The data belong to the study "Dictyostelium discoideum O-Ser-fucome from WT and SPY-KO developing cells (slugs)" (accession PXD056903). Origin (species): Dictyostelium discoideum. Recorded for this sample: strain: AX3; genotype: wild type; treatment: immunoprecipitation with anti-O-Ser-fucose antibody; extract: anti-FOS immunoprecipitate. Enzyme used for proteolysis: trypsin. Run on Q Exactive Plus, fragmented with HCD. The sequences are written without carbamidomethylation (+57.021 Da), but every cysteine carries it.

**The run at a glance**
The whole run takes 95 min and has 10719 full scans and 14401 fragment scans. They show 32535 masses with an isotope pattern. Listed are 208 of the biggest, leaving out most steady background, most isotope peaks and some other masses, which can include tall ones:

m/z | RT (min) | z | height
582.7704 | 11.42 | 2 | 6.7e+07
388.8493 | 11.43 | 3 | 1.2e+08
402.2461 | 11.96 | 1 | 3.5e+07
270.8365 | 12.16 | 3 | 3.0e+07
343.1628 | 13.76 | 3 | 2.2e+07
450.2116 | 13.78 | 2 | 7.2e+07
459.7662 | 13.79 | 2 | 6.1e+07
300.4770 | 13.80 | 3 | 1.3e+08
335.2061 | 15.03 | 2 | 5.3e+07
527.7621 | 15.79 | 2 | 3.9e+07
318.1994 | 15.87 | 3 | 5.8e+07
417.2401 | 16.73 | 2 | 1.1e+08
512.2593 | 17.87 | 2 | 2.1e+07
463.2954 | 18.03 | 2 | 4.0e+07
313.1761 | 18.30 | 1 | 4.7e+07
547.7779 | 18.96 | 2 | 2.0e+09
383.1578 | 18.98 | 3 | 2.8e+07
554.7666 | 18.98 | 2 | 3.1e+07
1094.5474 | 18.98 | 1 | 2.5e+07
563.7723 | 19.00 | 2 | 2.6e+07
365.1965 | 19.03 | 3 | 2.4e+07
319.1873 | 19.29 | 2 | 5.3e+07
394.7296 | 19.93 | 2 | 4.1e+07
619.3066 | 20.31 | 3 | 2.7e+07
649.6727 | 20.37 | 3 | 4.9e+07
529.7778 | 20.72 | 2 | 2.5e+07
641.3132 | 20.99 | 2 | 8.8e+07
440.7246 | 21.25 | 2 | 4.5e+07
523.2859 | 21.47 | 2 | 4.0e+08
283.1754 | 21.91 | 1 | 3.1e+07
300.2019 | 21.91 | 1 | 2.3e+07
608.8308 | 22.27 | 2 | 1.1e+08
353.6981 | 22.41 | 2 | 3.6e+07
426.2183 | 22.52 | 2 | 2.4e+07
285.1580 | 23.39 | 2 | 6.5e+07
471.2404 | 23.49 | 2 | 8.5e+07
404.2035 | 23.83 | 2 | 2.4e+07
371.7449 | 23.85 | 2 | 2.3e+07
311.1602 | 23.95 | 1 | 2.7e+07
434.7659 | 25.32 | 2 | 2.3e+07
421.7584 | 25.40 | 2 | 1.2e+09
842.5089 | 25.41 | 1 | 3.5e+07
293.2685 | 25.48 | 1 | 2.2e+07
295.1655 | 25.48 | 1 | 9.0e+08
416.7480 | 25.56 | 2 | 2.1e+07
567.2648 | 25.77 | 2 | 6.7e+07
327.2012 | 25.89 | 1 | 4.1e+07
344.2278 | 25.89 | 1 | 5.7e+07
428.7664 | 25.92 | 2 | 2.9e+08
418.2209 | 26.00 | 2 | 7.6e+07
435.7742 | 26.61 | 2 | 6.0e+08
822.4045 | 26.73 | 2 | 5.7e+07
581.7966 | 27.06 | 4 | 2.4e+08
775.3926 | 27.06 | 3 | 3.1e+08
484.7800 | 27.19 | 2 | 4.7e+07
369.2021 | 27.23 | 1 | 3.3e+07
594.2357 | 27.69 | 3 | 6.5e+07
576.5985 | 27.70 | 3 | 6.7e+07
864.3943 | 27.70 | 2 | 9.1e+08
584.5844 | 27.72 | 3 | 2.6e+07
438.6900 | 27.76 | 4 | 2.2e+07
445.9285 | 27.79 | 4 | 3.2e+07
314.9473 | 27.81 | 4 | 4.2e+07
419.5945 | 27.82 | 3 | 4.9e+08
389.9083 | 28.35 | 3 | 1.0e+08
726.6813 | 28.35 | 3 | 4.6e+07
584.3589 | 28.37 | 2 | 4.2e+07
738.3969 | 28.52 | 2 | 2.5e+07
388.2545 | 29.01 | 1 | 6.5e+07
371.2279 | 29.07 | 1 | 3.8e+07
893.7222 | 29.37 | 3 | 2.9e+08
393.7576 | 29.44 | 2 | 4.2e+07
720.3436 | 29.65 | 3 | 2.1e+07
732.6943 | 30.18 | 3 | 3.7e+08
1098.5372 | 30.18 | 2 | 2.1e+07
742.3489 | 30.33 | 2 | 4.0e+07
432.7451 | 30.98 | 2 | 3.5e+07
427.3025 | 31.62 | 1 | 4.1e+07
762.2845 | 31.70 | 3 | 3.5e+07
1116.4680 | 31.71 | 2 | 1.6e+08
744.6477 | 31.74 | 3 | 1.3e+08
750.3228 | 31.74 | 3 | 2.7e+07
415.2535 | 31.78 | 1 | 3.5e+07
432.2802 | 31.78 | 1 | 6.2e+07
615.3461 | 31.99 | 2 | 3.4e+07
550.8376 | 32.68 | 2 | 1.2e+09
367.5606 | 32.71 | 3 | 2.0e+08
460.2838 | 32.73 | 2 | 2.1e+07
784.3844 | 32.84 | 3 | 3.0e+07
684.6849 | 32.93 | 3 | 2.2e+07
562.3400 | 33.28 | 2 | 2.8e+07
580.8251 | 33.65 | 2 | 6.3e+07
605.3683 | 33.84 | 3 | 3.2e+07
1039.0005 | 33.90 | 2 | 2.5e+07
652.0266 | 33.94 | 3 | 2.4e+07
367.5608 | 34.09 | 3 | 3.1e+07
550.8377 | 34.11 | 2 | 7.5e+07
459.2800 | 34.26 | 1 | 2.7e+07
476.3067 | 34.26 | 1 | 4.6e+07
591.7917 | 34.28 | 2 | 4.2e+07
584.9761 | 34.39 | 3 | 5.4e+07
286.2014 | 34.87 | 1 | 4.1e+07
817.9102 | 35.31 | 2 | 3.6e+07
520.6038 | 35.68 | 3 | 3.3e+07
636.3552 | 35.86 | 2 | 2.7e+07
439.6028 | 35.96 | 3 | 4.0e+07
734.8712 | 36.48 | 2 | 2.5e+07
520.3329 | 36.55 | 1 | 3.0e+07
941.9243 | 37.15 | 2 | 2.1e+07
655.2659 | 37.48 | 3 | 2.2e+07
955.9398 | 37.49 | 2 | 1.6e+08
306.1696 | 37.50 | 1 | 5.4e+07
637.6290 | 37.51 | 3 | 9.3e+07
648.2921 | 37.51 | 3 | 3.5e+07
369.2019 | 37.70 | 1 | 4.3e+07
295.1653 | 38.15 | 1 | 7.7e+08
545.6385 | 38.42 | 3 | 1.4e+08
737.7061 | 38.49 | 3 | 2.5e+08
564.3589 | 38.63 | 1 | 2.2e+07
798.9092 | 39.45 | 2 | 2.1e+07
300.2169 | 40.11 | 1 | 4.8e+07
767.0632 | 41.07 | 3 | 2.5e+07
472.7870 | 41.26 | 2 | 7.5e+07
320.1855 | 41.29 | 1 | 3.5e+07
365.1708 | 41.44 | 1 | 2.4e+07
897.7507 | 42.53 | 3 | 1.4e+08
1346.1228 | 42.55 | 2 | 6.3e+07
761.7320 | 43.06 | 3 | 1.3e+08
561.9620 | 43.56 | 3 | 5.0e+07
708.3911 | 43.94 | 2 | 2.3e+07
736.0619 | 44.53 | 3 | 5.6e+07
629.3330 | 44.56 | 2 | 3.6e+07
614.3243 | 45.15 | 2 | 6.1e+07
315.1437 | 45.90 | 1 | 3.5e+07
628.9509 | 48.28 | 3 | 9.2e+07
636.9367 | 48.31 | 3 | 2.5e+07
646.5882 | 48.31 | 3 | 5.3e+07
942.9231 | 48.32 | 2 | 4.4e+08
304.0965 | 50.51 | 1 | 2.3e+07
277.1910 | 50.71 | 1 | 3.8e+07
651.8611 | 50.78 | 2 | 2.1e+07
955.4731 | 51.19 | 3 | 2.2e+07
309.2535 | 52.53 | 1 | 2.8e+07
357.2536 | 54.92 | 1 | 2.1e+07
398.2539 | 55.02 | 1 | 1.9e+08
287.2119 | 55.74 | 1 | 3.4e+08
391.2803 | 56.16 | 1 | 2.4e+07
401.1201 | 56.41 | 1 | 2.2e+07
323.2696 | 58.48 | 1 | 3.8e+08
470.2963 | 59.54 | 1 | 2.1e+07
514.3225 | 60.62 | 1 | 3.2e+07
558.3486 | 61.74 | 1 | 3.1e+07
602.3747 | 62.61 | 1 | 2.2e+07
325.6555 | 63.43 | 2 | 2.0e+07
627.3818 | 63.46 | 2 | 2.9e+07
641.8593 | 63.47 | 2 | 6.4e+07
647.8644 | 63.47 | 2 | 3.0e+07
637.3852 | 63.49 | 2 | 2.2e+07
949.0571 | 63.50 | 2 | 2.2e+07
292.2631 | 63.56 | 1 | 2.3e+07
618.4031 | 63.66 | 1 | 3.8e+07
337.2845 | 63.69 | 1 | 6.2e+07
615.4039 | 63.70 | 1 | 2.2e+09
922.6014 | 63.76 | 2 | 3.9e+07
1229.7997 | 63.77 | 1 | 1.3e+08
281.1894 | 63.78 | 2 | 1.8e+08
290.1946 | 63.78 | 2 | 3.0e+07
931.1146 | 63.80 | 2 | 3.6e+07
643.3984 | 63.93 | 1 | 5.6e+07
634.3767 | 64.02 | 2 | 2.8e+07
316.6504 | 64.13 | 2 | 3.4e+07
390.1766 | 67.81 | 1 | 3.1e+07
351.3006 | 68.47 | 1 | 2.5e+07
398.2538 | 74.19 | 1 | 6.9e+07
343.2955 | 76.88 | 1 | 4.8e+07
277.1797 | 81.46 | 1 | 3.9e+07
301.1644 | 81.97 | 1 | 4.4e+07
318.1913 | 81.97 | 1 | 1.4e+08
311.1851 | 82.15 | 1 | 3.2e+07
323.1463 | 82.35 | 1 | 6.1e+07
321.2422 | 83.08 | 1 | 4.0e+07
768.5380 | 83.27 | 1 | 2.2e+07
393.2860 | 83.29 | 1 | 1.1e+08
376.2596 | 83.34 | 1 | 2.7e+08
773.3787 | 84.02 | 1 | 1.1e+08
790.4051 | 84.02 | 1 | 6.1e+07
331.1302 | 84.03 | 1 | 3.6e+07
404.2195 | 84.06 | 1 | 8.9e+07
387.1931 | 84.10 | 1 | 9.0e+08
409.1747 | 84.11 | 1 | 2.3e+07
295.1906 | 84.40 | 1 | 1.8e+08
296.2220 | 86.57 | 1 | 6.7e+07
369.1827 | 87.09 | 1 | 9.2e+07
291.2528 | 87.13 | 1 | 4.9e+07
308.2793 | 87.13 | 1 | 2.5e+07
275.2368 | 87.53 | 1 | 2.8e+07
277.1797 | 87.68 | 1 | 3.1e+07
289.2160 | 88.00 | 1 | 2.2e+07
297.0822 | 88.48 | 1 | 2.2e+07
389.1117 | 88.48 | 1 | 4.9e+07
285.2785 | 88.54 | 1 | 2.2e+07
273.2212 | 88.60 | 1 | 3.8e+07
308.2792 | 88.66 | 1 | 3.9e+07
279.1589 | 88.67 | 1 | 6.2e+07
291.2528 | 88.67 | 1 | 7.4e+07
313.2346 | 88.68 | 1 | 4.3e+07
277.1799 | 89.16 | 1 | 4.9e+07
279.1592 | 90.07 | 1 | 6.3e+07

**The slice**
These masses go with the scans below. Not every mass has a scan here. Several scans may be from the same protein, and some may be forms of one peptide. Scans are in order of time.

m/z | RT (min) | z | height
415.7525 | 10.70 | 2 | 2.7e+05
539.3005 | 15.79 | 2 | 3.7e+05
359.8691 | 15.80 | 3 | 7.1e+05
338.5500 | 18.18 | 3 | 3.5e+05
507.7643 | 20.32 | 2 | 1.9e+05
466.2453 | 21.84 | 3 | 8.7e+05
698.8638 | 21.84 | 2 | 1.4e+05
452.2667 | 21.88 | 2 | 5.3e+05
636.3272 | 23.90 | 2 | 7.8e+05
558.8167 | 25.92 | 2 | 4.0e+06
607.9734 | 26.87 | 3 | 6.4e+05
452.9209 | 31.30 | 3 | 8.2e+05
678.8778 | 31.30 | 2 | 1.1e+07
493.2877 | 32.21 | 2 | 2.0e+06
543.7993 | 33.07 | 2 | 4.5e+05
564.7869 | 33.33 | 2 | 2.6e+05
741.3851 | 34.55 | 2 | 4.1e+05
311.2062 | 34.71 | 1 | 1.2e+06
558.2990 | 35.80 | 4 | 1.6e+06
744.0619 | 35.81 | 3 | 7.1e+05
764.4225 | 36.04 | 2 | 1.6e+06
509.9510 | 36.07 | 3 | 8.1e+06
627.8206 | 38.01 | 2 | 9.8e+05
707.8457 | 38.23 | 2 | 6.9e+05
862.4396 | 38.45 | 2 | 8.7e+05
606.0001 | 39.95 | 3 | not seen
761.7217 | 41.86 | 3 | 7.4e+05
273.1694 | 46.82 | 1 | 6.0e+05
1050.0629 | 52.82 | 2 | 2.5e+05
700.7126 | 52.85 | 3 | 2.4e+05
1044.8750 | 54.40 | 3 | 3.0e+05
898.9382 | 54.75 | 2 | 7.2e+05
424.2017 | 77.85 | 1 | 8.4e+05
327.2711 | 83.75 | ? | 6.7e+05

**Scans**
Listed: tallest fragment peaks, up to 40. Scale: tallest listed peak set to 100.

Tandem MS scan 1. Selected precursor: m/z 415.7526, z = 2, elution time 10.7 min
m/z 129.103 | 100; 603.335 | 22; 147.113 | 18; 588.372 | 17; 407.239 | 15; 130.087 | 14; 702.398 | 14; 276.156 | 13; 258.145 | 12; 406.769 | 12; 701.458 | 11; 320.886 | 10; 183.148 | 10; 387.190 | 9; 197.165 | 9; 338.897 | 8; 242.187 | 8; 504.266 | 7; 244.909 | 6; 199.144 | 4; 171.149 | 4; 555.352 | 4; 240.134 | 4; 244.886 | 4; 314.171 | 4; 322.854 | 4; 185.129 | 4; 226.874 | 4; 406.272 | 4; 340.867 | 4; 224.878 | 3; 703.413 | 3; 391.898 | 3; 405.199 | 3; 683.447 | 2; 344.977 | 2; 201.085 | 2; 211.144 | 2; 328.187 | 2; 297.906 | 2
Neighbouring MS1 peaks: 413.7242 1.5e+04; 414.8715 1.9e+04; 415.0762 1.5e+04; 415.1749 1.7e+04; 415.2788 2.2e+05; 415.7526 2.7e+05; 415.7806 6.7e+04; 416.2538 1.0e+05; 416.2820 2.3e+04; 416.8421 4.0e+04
Assignment: KVVVEEK - secure, 99%
Fragment ions: {"129.103": "y1-H2O", "130.087": "y1-NH3", "147.113": "y1", "211.144": "b2-NH3", "258.145": "y2-H2O", "276.156": "y2", "328.187": "int(VVE)", "387.190": "y3-H2O", "405.199": "y3", "407.239": "precursor-NH3++", "504.266": "y4", "555.352": "b5", "603.335": "y5", "702.398": "y6"}

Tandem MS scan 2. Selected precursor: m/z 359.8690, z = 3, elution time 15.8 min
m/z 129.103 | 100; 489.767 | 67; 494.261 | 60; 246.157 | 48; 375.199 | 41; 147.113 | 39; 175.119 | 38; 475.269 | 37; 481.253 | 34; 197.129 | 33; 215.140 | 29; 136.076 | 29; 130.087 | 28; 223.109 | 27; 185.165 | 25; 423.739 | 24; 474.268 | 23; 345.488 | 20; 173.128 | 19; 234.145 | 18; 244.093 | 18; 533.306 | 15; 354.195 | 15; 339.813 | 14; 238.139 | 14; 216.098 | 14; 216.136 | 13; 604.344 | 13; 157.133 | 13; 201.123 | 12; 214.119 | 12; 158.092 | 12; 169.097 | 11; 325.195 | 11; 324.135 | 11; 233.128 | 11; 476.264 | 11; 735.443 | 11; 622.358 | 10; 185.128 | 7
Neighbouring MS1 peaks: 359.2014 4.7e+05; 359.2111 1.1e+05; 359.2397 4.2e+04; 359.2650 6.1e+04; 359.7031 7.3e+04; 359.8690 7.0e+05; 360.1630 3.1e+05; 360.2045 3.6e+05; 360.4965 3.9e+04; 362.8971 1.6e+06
Assignment: VNEIKPYSK - secure, 99%
Fragment ions: {"129.103": "y1-H2O", "130.087": "y1-NH3", "136.076": "immonium Y", "147.113": "y1", "214.119": "b2", "216.136": "y2-H2O", "234.145": "y2", "354.195": "precursor-NH3+++", "423.739": "y7-H2O++", "481.253": "y8-NH3++", "489.767": "y8++", "494.261": "y4", "604.344": "y5-H2O", "622.358": "y5", "735.443": "y6"}

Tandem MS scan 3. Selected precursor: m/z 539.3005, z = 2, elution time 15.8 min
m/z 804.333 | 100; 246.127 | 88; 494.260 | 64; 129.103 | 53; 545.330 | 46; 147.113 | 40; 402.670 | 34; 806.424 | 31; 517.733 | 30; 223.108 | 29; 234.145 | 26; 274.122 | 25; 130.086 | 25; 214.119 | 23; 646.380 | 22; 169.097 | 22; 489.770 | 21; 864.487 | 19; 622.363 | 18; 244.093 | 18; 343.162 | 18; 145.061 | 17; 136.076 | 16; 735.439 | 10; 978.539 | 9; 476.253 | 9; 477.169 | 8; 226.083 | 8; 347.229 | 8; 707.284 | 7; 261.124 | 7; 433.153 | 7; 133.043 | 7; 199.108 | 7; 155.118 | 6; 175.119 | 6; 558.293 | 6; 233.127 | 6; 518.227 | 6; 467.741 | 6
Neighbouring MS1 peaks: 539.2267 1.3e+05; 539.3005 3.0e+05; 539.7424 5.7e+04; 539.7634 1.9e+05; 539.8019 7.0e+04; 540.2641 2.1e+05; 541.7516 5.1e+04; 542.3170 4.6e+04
Same neutral mass as scan 2, at another charge and at about the same time. The peaks in common include scan 2's b2, y1, y2, y4, y5, y6 and y8++.
Assignment: VNEIKPYSK - secure, 99%
Fragment ions: {"129.103": "y1-H2O", "130.086": "y1-NH3", "136.076": "immonium Y", "147.113": "y1", "214.119": "b2", "234.145": "y2", "343.162": "b3", "476.253": "y4-H2O", "489.770": "y8++", "494.260": "y4", "622.363": "y5", "735.439": "y6", "864.487": "y7", "978.539": "y8"}
Further peaks fit a co-eluting peptide: SGQCTPTSIK/2 at m/z 539.76, with b2 145.061, y3 347.229, b4 433.153, y5 545.330, y6 646.380

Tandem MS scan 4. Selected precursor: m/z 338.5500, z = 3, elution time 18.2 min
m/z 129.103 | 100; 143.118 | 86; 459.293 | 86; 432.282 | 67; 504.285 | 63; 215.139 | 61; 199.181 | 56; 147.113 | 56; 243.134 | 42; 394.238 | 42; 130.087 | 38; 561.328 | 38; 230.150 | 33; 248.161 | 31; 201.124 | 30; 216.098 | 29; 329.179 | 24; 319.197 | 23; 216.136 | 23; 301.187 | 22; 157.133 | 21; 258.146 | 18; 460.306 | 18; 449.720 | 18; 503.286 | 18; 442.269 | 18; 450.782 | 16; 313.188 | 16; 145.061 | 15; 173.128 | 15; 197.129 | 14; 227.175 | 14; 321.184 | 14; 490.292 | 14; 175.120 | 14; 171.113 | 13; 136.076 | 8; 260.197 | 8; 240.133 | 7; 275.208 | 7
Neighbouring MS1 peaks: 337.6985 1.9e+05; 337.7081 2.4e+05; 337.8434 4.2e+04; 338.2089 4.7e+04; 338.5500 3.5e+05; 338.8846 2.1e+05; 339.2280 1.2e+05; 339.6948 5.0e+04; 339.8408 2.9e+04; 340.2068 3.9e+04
Assignment: IISGAIPSKK - secure, 99%
Fragment ions: {"129.103": "y1-H2O", "130.087": "y1-NH3", "147.113": "y1", "199.181": "a2", "216.098": "int(SGA)", "227.175": "b2", "230.150": "y4++", "240.133": "int(ISG-H2O)", "258.146": "int(ISG)", "275.208": "y2", "313.188": "int(PSK)", "394.238": "y8++", "442.269": "b5", "450.782": "y9++", "459.293": "y4"}

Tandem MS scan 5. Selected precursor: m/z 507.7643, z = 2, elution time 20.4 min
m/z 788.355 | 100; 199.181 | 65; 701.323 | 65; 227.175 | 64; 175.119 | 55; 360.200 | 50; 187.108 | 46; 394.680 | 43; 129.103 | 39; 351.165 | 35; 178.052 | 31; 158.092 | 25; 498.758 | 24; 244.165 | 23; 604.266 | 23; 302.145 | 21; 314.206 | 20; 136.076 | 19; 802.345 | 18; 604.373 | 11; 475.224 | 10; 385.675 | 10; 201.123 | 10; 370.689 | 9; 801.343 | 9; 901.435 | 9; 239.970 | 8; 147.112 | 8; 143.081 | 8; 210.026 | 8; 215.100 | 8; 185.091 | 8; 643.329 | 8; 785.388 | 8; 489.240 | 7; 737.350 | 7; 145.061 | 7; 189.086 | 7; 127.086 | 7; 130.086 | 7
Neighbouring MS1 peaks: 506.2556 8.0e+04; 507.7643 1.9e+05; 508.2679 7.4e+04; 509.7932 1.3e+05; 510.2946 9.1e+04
Assignment: LLSPEDGQR - secure, 99%
Fragment ions: {"158.092": "y1-NH3", "175.119": "y1", "185.091": "int(SP)", "199.181": "a2", "201.123": "int(LS)", "227.175": "b2", "314.206": "b3", "351.165": "y6++", "360.200": "y3", "385.675": "y7-H2O++", "394.680": "y7++", "475.224": "y4", "498.758": "precursor-H2O++", "604.266": "y5", "701.323": "y6", "788.355": "y7", "901.435": "y8"}

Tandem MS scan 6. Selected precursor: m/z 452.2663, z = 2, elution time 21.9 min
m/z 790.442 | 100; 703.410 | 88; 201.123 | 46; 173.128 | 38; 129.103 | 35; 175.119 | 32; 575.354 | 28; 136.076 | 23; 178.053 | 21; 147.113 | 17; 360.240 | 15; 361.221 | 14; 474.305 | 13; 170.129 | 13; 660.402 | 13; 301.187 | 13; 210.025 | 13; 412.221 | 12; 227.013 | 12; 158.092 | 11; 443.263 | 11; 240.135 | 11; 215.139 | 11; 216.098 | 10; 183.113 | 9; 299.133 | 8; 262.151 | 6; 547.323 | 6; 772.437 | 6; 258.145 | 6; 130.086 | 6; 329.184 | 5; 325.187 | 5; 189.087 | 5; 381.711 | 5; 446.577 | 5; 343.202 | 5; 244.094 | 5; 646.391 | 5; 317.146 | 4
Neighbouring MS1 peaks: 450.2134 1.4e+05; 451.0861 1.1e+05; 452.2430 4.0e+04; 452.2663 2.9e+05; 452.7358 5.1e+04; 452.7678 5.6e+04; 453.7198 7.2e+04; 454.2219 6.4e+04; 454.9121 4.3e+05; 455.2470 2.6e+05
Assignment: ISGATIVSR - secure, 99%
Fragment ions: {"158.092": "y1-NH3", "173.128": "a2", "175.119": "y1", "183.113": "b2-H2O", "201.123": "b2", "215.139": "int(TI)", "216.098": "int(SGA)", "240.135": "b3-H2O", "258.145": "b3", "262.151": "y2", "301.187": "a4", "317.146": "int(SGAT)", "329.184": "b4", "343.202": "y7-H2O++", "361.221": "y3", "412.221": "b5-H2O", "443.263": "precursor-H2O++", "474.305": "y4", "575.354": "y5", "646.391": "y6", "703.410": "y7", "772.437": "y8-H2O", "790.442": "y8"}

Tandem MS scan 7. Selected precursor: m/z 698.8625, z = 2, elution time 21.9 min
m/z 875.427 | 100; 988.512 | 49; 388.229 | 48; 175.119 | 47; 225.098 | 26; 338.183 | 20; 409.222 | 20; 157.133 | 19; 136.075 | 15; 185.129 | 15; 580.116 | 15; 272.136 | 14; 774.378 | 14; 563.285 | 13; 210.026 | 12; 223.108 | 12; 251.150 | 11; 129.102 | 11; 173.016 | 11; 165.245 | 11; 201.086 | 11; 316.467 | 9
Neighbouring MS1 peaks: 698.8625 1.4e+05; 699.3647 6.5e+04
Assignment: ALSHITAEADVNR - secure, 99%
Fragment ions: {"157.133": "a2", "175.119": "y1", "185.129": "b2", "201.086": "int(AE)", "225.098": "int(SH)", "251.150": "int(HI)", "272.136": "y2-NH3", "338.183": "int(LSH)", "388.229": "y3", "409.222": "b4", "563.285": "y10++", "774.378": "y7", "875.427": "y8", "988.512": "y9"}

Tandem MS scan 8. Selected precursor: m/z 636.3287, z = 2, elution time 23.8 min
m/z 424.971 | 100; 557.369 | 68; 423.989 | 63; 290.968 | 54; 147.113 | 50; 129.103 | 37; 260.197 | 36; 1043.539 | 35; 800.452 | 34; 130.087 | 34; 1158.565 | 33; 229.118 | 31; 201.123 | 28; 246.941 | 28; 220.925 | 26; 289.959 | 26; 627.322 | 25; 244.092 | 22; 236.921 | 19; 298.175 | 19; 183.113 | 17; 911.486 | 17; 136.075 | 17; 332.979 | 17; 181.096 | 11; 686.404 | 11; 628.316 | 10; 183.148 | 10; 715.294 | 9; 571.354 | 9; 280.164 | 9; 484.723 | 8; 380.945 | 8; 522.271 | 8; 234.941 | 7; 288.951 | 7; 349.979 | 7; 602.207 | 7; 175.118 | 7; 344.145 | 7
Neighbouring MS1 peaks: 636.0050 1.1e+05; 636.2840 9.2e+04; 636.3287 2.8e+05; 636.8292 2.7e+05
Assignment: IDDQNEPTVIK - secure, 99%
Fragment ions: {"129.103": "y1-H2O", "130.087": "y1-NH3", "147.113": "y1", "201.123": "a2", "229.118": "b2", "244.092": "int(DQ)", "260.197": "y2", "280.164": "int(PTV-H2O)", "298.175": "int(PTV)", "344.145": "b3", "522.271": "y9++", "557.369": "y5", "627.322": "precursor-H2O++", "686.404": "y6", "715.294": "b6", "800.452": "y7", "911.486": "y8-NH3", "1043.539": "y9", "1158.565": "y10"}

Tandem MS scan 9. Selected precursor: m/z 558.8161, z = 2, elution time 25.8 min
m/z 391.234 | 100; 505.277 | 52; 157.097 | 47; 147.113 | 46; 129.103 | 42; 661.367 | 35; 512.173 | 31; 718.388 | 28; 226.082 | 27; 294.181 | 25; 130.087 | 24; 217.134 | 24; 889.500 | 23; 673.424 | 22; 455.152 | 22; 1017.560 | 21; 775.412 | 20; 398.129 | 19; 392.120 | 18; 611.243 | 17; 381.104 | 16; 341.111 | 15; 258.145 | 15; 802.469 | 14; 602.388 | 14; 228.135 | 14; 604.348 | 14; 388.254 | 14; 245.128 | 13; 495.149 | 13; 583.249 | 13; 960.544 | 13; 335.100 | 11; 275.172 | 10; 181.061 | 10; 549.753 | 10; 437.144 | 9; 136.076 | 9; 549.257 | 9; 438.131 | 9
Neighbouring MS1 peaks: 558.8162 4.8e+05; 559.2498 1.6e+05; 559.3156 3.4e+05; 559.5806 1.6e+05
Assignment: VGASEATLLQK - secure, 99%
Fragment ions: {"129.103": "a2", "130.087": "y1-NH3", "147.113": "y1", "157.097": "b2", "228.135": "b3", "258.145": "y2-NH3", "275.172": "y2", "388.254": "y3", "602.388": "y5", "673.424": "y6", "802.469": "y7", "889.500": "y8", "960.544": "y9", "1017.560": "y10"}

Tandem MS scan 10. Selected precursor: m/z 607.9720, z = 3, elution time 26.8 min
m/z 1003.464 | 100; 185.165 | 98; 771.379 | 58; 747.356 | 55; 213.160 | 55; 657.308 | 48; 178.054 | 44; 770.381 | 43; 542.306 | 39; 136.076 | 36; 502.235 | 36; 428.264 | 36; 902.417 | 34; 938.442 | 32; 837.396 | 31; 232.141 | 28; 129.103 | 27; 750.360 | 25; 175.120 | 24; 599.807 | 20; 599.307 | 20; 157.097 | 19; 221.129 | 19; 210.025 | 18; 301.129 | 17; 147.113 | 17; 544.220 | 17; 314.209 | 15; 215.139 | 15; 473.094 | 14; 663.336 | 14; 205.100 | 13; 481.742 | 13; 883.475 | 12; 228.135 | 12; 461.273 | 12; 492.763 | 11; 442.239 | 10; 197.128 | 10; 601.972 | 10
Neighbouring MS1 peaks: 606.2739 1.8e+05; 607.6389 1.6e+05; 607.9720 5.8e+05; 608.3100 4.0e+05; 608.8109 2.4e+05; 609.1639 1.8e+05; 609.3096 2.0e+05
Assignment: YHDQLIITSSSDNTVK with an M+1 precursor - secure, 99%
Fragment ions: {"129.103": "y1-H2O", "136.076": "immonium Y", "147.113": "y1", "301.129": "b2", "442.239": "b7++", "461.273": "y4", "492.763": "b8++", "544.220": "b4", "601.972": "precursor-NH3+++", "657.308": "b5", "663.336": "y6", "750.360": "y7", "770.381": "b6", "771.379": "b6 M+1", "837.396": "y8", "883.475": "b7", "938.442": "y9"}

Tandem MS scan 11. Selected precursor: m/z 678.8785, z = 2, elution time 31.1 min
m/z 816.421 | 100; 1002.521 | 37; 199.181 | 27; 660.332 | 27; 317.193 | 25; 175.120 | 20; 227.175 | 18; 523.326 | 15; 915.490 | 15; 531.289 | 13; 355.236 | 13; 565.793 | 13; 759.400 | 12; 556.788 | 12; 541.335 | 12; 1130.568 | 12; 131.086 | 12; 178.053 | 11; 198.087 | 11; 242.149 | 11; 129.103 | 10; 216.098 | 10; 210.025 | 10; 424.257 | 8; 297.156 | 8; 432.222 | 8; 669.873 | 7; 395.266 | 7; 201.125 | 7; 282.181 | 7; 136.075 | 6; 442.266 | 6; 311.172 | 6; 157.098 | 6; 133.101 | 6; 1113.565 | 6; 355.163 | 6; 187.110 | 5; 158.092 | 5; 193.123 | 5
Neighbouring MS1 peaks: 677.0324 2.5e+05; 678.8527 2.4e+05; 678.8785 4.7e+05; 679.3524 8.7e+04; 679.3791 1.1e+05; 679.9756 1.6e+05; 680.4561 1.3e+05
Assignment: ILQSVGVEVDAAR - secure, 99%
Fragment ions: {"129.103": "int(VG-CO)", "157.098": "int(VG)", "158.092": "y1-NH3", "175.120": "y1", "198.087": "int(QS-H2O)", "199.181": "a2", "216.098": "int(QS)", "227.175": "b2", "242.149": "int(LQ)", "317.193": "y3", "355.236": "b3", "424.257": "b4-H2O", "432.222": "y4", "442.266": "b4", "523.326": "b5-H2O", "531.289": "y5", "541.335": "b5", "556.788": "y11-H2O++", "565.793": "y11++", "660.332": "y6", "669.873": "precursor-H2O++", "759.400": "y7", "816.421": "y8", "915.490": "y9", "1002.521": "y10"}

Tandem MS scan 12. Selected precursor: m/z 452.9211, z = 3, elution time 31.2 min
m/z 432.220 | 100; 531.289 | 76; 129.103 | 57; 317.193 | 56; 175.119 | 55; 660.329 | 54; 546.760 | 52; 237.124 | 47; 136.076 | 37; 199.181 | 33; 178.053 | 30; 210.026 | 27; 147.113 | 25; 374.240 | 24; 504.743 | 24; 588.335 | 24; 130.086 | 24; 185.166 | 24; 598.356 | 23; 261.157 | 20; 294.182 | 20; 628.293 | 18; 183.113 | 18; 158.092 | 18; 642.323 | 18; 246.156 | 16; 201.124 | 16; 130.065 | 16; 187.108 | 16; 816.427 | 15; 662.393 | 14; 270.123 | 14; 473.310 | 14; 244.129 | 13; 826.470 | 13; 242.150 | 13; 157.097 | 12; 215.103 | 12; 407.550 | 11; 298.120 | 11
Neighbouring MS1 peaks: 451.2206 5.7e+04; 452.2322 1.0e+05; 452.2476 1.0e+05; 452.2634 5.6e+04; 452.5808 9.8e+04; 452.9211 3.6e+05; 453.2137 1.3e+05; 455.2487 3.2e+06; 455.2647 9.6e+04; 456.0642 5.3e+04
Same neutral mass as scan 11, in a different charge state and at about the same time. The peaks in common include scan 11's y1, y3, y4, y5, y6 and y8.
Assignment: ILQSVGVEVDAAR - secure, 99%
Fragment ions: {"129.103": "int(VG-CO)", "157.097": "int(VG)", "158.092": "y1-NH3", "175.119": "y1", "187.108": "int(SV)", "199.181": "a2", "215.103": "int(VD)", "242.150": "int(LQ)", "244.129": "int(SVG)", "246.156": "y2", "317.193": "y3", "432.220": "y4", "531.289": "y5", "598.356": "b6", "642.323": "y6-H2O", "660.329": "y6", "816.427": "y8", "826.470": "b8"}

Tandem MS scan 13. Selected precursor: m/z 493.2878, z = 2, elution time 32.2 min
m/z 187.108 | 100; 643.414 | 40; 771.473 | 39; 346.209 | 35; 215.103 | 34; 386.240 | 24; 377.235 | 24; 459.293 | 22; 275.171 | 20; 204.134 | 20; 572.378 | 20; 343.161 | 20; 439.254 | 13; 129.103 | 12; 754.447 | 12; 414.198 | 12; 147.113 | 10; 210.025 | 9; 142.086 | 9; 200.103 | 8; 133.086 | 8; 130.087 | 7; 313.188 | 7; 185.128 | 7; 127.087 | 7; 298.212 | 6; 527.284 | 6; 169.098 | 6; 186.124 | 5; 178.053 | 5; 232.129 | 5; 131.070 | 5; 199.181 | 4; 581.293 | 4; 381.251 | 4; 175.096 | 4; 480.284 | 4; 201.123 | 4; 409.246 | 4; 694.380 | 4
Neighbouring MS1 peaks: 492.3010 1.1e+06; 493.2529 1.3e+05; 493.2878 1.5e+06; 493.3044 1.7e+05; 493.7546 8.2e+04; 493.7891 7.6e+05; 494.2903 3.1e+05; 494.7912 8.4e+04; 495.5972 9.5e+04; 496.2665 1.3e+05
Assignment: DVQALIAAGK - secure, 99%
Fragment ions: {"129.103": "y1-H2O", "130.087": "y1-NH3", "147.113": "y1", "185.128": "int(AL)", "186.124": "y2-H2O", "187.108": "a2", "200.103": "int(QA)", "204.134": "y2", "215.103": "b2", "275.171": "y3", "298.212": "int(ALI)", "313.188": "int(QAL)", "343.161": "b3", "346.209": "y4", "386.240": "y8++", "414.198": "b4", "459.293": "y5", "527.284": "b5", "572.378": "y6", "643.414": "y7", "694.380": "b7-NH3", "754.447": "y8-NH3", "771.473": "y8"}

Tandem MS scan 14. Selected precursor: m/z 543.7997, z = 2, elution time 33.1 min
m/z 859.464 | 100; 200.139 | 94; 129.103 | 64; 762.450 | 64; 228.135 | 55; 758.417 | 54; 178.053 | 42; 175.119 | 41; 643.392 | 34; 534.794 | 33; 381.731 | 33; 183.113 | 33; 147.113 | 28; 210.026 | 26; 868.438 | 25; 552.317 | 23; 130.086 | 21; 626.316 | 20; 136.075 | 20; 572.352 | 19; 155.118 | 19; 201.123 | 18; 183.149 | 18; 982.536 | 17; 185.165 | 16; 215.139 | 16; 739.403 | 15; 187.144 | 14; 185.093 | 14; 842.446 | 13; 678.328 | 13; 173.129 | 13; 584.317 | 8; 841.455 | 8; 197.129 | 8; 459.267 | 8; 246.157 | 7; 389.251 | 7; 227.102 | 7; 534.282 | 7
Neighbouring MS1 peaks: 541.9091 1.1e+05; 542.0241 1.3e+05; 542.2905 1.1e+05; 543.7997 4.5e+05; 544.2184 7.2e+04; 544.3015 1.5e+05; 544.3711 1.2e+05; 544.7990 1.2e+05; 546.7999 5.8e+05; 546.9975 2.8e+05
Assignment: NLTDALNVAR - secure, 99%
Fragment ions: {"175.119": "y1", "187.144": "int(LT-CO)", "197.129": "int(LT-H2O)", "200.139": "a2", "215.139": "int(LT)", "228.135": "b2", "246.157": "y2", "459.267": "y4", "534.794": "precursor-H2O++", "572.352": "y5", "643.392": "y6", "758.417": "y7", "842.446": "y8-NH3", "859.464": "y8"}

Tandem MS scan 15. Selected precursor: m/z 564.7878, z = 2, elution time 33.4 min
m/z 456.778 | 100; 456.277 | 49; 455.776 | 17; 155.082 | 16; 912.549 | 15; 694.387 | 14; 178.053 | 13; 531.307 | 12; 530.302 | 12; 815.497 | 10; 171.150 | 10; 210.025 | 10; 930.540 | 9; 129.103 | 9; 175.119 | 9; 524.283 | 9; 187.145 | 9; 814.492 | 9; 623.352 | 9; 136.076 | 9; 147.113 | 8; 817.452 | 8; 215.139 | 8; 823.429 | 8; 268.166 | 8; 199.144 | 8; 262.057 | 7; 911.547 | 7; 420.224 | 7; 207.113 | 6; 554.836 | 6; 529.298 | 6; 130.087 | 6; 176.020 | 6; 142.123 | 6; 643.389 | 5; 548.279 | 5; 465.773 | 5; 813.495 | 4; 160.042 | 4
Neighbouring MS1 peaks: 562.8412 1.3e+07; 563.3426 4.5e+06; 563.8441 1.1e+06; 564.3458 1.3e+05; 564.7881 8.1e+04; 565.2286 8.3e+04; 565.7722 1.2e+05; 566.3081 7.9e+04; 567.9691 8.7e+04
Assignment: ASFEAVTTFR - probable, 90%
Fragment ions: {"175.119": "y1", "524.283": "y4", "623.352": "y5", "694.387": "y6", "823.429": "y7"}

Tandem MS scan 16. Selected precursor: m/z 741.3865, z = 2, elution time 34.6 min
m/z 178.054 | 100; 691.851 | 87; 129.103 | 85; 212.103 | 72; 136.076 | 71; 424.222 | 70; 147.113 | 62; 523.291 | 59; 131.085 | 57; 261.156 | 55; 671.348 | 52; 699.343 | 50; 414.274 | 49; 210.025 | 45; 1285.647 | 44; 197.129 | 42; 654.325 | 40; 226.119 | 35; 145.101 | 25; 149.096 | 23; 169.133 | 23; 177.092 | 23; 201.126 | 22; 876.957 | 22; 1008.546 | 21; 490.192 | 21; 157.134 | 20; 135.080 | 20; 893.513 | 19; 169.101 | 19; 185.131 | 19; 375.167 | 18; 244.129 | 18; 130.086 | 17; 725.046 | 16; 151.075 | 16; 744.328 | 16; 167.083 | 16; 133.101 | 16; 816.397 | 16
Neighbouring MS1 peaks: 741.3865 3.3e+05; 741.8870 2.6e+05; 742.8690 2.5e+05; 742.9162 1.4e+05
Assignment: VPNYDSALVVYNK - secure, 99%
Fragment ions: {"129.103": "y1-H2O", "130.086": "y1-NH3", "136.076": "immonium Y", "147.113": "y1", "169.133": "a2", "197.129": "b2", "244.129": "y2-NH3", "261.156": "y2", "375.167": "int(PNY)", "424.222": "y3", "490.192": "int(PNYD)", "523.291": "y4", "691.851": "y12++", "893.513": "y8", "1008.546": "y9", "1285.647": "y11"}

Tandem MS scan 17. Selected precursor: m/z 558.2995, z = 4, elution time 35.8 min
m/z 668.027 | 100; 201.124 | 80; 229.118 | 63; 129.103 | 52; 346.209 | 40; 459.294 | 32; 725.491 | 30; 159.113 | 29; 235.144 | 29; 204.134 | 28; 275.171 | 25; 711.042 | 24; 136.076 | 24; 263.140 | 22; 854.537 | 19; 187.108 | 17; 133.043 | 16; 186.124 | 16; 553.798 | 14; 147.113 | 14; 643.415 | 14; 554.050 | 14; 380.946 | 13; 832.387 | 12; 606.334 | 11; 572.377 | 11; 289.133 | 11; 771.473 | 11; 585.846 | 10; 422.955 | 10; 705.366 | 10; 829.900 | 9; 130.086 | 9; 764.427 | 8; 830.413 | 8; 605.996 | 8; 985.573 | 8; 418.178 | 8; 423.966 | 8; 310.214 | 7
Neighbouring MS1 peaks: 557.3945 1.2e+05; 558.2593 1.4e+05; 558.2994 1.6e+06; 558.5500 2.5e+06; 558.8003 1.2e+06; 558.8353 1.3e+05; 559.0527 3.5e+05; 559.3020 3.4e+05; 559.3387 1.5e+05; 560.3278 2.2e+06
Compared with scan 13, this peptide measures about 1244.61 Da heavier. The peaks in common include scan 13's y1, y2, y3, y4, y5, y6, y7 and y8.
Assignment: VESVCKELDGKDVQALIAAGK - secure, 99%
Fragment ions: {"129.103": "y1-H2O", "130.086": "y1-NH3", "133.043": "immonium C(cam)", "147.113": "y1", "186.124": "y2-H2O", "187.108": "y2-NH3", "201.124": "a2", "204.134": "y2", "229.118": "b2", "275.171": "y3", "289.133": "int(CK)", "346.209": "y4", "418.178": "int(CKE)", "459.294": "y5", "553.798": "precursor-H2O++++", "554.050": "precursor-H2O++++ M+1", "572.377": "y6", "585.846": "y12++", "605.996": "y17+++", "606.334": "y17+++ M+1", "643.415": "y7", "668.027": "y19+++", "711.042": "y20+++", "764.427": "y15++", "771.473": "y8", "829.900": "b15++", "832.387": "b7", "985.573": "y10"}

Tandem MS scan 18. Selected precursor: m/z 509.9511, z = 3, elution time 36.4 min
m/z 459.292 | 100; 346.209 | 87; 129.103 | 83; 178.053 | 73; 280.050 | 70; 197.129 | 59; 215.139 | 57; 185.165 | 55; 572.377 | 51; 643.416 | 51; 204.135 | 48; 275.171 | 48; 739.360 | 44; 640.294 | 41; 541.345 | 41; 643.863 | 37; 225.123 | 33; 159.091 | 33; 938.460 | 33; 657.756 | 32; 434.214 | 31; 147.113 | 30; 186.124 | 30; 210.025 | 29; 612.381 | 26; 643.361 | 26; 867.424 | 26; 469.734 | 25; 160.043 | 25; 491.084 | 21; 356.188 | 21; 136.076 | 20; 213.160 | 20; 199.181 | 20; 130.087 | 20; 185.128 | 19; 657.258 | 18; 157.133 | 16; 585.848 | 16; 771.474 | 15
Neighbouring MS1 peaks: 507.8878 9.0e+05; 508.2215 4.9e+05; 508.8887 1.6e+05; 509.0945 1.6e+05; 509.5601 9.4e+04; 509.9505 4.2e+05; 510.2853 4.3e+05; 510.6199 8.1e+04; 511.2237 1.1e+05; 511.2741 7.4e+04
Against scan 13, the neutral mass is about 542.27 Da heavier. Shared peaks include that scan's y1, y2, y3, y4, y5, y6, y7 and y8.
Assignment: ELDGKDVQALIAAGK - secure, 99%
Fragment ions: {"129.103": "y1-H2O", "130.087": "y1-NH3", "147.113": "y1", "157.133": "int(AL-CO)", "185.128": "int(AL)", "186.124": "y2-H2O", "204.135": "y2", "215.139": "a2", "225.123": "b2-H2O", "275.171": "y3", "346.209": "y4", "434.214": "b8-H2O++", "459.292": "y5", "469.734": "b9-H2O++", "572.377": "y6", "585.848": "y12++", "640.294": "b6-H2O", "643.361": "y13++", "643.416": "y7", "643.863": "y13++ M+1", "739.360": "b7-H2O", "771.474": "y8", "867.424": "b8-H2O", "938.460": "b9-H2O"}

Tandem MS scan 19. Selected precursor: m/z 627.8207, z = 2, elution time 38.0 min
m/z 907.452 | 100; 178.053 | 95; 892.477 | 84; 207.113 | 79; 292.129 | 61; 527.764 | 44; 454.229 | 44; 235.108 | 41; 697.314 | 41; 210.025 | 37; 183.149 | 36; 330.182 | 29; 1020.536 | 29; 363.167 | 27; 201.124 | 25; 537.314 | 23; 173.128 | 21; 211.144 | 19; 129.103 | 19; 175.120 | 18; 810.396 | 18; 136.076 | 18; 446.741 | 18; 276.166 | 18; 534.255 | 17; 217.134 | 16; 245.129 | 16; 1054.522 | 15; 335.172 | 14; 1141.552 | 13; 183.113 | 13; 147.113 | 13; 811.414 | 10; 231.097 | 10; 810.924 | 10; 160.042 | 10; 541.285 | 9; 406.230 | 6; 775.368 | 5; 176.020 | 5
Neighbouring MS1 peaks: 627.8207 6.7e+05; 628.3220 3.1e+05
Assignment: ISFPIYEETR - probable, 90%
Fragment ions: {"136.076": "immonium Y", "173.128": "a2", "175.120": "y1", "183.113": "b2-H2O", "201.124": "b2", "276.166": "y2", "330.182": "b3-H2O", "454.229": "y7++", "527.764": "y8++", "534.255": "y4", "697.314": "y5", "810.396": "y6", "907.452": "y7", "1054.522": "y8", "1141.552": "y9"}

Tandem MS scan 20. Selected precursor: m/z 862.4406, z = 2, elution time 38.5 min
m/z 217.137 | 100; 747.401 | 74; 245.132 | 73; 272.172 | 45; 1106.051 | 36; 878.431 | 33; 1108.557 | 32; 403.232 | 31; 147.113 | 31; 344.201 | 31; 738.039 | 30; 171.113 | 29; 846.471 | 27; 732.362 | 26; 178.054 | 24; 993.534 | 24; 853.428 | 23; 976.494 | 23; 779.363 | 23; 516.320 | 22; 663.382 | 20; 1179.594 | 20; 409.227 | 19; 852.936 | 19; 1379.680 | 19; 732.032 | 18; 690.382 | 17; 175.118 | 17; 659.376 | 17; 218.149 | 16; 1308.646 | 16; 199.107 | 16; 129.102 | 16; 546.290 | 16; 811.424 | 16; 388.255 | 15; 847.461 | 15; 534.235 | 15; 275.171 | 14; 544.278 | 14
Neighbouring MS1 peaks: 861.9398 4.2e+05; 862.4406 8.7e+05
Assignment: MIVAEADFVGSSQLQK with an M+1 precursor - secure, 99%
Fragment ions: {"129.102": "y1-H2O", "147.113": "y1", "171.113": "int(VA)", "217.137": "a2", "245.132": "b2", "275.171": "y2", "344.201": "b3", "388.255": "y3", "516.320": "y4", "544.278": "b5", "690.382": "y6", "747.401": "y7", "846.471": "y8", "852.936": "precursor-H2O++", "853.428": "precursor-NH3++", "976.494": "b9", "993.534": "y9", "1108.557": "y10", "1179.594": "y11", "1308.646": "y12", "1379.680": "y13"}

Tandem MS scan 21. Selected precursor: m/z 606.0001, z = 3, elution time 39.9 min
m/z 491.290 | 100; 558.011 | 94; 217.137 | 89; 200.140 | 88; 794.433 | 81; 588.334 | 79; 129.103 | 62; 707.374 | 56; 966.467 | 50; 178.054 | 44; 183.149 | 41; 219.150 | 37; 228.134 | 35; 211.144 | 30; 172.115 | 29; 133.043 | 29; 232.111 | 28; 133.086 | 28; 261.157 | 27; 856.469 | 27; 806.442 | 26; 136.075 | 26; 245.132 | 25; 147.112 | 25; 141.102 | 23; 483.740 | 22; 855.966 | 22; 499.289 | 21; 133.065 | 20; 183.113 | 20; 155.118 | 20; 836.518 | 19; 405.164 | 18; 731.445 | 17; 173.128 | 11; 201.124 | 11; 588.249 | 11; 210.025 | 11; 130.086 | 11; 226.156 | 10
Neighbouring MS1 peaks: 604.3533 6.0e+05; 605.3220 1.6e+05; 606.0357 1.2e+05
Assignment: NINCVFIVLDKGPPTK with an M+1 precursor - uncertain, 60%; else none of these - uncertain, 40%
Fragment ions: {"129.103": "y1-H2O", "130.086": "y1-NH3", "133.043": "immonium C(cam)", "147.112": "y1", "200.140": "a2", "228.134": "b2", "499.289": "y5", "794.433": "y14++"}

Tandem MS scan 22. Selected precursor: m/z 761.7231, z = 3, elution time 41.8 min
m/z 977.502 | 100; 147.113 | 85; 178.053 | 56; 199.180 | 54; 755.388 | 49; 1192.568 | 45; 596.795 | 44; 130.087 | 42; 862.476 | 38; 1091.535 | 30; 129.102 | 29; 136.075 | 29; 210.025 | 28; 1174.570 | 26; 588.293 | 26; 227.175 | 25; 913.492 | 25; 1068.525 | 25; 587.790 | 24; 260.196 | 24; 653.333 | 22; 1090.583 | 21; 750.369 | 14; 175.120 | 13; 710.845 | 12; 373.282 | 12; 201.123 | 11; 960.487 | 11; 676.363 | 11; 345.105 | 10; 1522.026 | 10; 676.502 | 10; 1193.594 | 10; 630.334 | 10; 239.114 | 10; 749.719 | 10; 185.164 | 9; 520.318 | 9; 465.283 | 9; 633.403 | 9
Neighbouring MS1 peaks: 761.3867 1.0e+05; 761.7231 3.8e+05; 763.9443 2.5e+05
Assignment: INLKM(+15.99)VNFNAKYDYEYIK with an M+1 precursor - outside chance, 25%; else none of these - favoured, 75%
Fragment ions: {"129.102": "y1-H2O", "130.087": "y1-NH3", "136.075": "immonium Y", "147.113": "y1", "260.196": "y2", "587.790": "y9-H2O++", "588.293": "y9-NH3++", "596.795": "y9++", "755.388": "precursor-H2O+++", "1068.525": "b17++", "1090.583": "b9", "1174.570": "y9-H2O", "1192.568": "y9"}

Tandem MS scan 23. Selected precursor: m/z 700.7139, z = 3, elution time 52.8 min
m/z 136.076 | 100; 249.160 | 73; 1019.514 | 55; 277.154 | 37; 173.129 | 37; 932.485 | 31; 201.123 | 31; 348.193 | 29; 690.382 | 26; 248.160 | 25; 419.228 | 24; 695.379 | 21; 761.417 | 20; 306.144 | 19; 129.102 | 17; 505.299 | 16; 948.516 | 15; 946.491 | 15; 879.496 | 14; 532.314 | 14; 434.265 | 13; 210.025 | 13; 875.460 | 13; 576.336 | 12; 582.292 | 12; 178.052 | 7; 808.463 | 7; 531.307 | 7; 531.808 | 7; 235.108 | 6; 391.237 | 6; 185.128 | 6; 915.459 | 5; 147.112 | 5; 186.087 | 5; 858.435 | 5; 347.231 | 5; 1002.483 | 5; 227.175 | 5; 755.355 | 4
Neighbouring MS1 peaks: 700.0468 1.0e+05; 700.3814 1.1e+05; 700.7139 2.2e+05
Assignment: YLAAYLLASLSGNANAASVTK with an M+2 precursor - secure, 99%
Fragment ions: {"129.102": "y1-H2O", "136.076": "immonium Y", "147.112": "y1", "173.129": "int(SL-CO)", "185.128": "int(LA)", "186.087": "int(NA)", "201.123": "int(SL)", "227.175": "int(LL)", "235.108": "int(AY)", "248.160": "y2", "249.160": "a2", "277.154": "b2", "306.144": "int(AAY)", "347.231": "y3", "348.193": "b3", "391.237": "a4", "419.228": "b4", "434.265": "y4", "505.299": "y5", "576.336": "y6", "582.292": "b5", "690.382": "y7", "695.379": "b6", "761.417": "y8", "808.463": "b7", "858.435": "y9-NH3", "875.460": "y9", "879.496": "b8", "915.459": "y10-NH3", "932.485": "y10", "948.516": "b9-H2O", "1002.483": "y11-NH3", "1019.514": "y11"}

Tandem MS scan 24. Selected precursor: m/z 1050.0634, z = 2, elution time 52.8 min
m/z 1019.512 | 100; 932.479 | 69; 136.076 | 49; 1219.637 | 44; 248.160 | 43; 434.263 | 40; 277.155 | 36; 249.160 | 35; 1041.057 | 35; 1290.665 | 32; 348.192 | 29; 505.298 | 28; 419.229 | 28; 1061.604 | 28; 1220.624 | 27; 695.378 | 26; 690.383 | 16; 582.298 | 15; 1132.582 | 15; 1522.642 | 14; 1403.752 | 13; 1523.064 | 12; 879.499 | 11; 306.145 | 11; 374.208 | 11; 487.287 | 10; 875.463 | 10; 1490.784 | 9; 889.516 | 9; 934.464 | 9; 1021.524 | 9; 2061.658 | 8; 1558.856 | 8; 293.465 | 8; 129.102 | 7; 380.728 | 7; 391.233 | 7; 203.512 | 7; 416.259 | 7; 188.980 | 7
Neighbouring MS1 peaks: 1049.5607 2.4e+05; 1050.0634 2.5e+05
Assignment: YLAAYLLASLSGNANAASVTK with an M+1 precursor - secure, 99%
Fragment ions: {"129.102": "y1-H2O", "136.076": "immonium Y", "248.160": "y2", "249.160": "a2", "277.155": "b2", "306.145": "int(AAY)", "348.192": "b3", "391.233": "a4", "419.229": "b4", "434.263": "y4", "487.287": "y5-H2O", "505.298": "y5", "582.298": "b5", "690.383": "y7", "695.378": "b6", "875.463": "y9", "879.499": "b8", "932.479": "y10", "1019.512": "y11", "1041.057": "precursor-NH3++", "1061.604": "b10-H2O", "1219.637": "y13", "1290.665": "y14", "1403.752": "y15"}

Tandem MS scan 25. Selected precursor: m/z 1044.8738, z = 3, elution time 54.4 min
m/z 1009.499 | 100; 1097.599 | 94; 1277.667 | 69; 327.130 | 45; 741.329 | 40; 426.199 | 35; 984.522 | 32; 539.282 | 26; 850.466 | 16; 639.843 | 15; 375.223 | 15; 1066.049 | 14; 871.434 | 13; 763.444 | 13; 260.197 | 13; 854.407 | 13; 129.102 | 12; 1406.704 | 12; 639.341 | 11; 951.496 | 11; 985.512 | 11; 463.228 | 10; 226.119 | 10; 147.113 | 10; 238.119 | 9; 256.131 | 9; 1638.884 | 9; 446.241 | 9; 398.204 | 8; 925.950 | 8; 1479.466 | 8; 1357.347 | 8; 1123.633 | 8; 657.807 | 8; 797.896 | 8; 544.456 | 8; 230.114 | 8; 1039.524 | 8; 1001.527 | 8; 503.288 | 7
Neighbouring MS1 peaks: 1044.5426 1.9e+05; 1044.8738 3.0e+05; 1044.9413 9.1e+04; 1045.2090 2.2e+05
Assignment: no confident match

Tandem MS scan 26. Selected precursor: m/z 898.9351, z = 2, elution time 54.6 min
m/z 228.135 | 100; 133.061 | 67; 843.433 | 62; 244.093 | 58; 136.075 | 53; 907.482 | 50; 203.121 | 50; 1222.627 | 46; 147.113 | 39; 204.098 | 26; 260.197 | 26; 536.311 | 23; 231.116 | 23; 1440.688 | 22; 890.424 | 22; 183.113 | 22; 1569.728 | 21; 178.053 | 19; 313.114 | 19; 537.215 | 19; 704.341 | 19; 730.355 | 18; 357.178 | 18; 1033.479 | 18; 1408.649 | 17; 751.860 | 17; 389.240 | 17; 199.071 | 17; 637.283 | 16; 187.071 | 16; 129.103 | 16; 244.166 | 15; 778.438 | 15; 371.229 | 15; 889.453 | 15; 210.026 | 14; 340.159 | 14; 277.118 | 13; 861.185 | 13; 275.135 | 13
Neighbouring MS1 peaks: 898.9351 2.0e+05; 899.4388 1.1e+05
Assignment: INESMDSIEELFELK - secure, 99%
Fragment ions: {"129.103": "y1-H2O", "147.113": "y1", "228.135": "b2", "244.093": "int(NE)", "260.197": "y2", "277.118": "int(FE)", "357.178": "b3", "371.229": "y3-H2O", "389.240": "y3", "536.311": "y4", "778.438": "y6", "890.424": "precursor-NH3++", "907.482": "y7", "1222.627": "y10", "1408.649": "b12", "1440.688": "y12", "1569.728": "y13"}

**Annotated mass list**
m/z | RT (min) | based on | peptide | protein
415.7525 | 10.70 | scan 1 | KVVVEEK | rplp0
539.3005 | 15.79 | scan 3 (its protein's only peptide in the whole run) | VNEIKPYSK | DDB_G0279223 (rests on one peptide)
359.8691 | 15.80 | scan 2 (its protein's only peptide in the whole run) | VNEIKPYSK | DDB_G0279223 (rests on one peptide)
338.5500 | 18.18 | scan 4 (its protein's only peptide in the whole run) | IISGAIPSKK | pkiA (rests on one peptide)
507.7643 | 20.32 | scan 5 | LLSPEDGQR | Uncharacterized protein (Q86JL1)
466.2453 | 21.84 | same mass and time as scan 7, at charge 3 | ALSHITAEADVNR | eipr1
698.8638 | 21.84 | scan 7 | ALSHITAEADVNR | eipr1
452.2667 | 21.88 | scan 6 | ISGATIVSR | cct3
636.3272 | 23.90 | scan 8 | IDDQNEPTVIK | eipr1
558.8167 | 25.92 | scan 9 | VGASEATLLQK | rplp0
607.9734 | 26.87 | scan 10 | YHDQLIITSSSDNTVK with an M+1 precursor | eipr1
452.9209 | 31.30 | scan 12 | ILQSVGVEVDAAR | rplp2
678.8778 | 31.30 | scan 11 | ILQSVGVEVDAAR | rplp2
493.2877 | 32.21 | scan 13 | DVQALIAAGK | rplp2
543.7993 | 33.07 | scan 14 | NLTDALNVAR | cct3
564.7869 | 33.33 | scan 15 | ASFEAVTTFR | rasC
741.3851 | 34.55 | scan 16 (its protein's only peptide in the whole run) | VPNYDSALVVYNK | atp5f1c (rests on one peptide)
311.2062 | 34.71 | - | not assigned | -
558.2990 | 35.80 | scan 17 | VESVCKELDGKDVQALIAAGK | rplp2
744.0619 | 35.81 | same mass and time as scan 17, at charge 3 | VESVCKELDGKDVQALIAAGK | rplp2
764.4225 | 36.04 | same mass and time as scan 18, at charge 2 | ELDGKDVQALIAAGK | rplp2
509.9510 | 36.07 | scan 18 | ELDGKDVQALIAAGK | rplp2
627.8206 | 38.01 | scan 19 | ISFPIYEETR | -
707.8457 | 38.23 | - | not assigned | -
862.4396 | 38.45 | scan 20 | MIVAEADFVGSSQLQK with an M+1 precursor | rplp0
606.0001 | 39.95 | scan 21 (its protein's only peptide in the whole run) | NINCVFIVLDKGPPTK with an M+1 precursor (uncertain) | DDB_G0279223, if the peptide is right (rests on one peptide)
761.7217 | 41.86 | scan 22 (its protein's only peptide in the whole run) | INLKM(+15.99)VNFNAKYDYEYIK with an M+1 precursor (only a guess) | eb1, if the peptide is right (rests on one peptide)
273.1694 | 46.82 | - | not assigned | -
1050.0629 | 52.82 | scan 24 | YLAAYLLASLSGNANAASVTK with an M+1 precursor | rplp2
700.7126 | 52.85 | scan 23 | YLAAYLLASLSGNANAASVTK with an M+2 precursor | rplp2
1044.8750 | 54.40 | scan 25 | not assigned | -
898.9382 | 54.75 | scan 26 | INESMDSIEELFELK | eipr1
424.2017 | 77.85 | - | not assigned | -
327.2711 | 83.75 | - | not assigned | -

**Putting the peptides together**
- Scans 1, 9 and 20: 3 peptides of Large ribosomal subunit protein uL10 (rplp0, P22685). These scans cover residues 26-41, 166-176 and 285-291 of its 305 residues.
- Scans 6 and 14: 2 peptides of T-complex protein 1 subunit gamma (cct3, Q54TH8). These scans cover residues 325-333 and 389-398 of its 530 residues.
- Scans 7, 8, 10 and 26: 4 peptides of EARP-interacting protein homolog (eipr1, Q86A97). These scans cover residues 22-34, 123-137, 171-181 and 284-299 of its 400 residues.
- Scans 11, 12, 13, 17, 18, 23 and 24: 5 peptides of Large ribosomal subunit protein P2 (rplp2, P22683). These scans cover residues 3-57 of its 106 residues.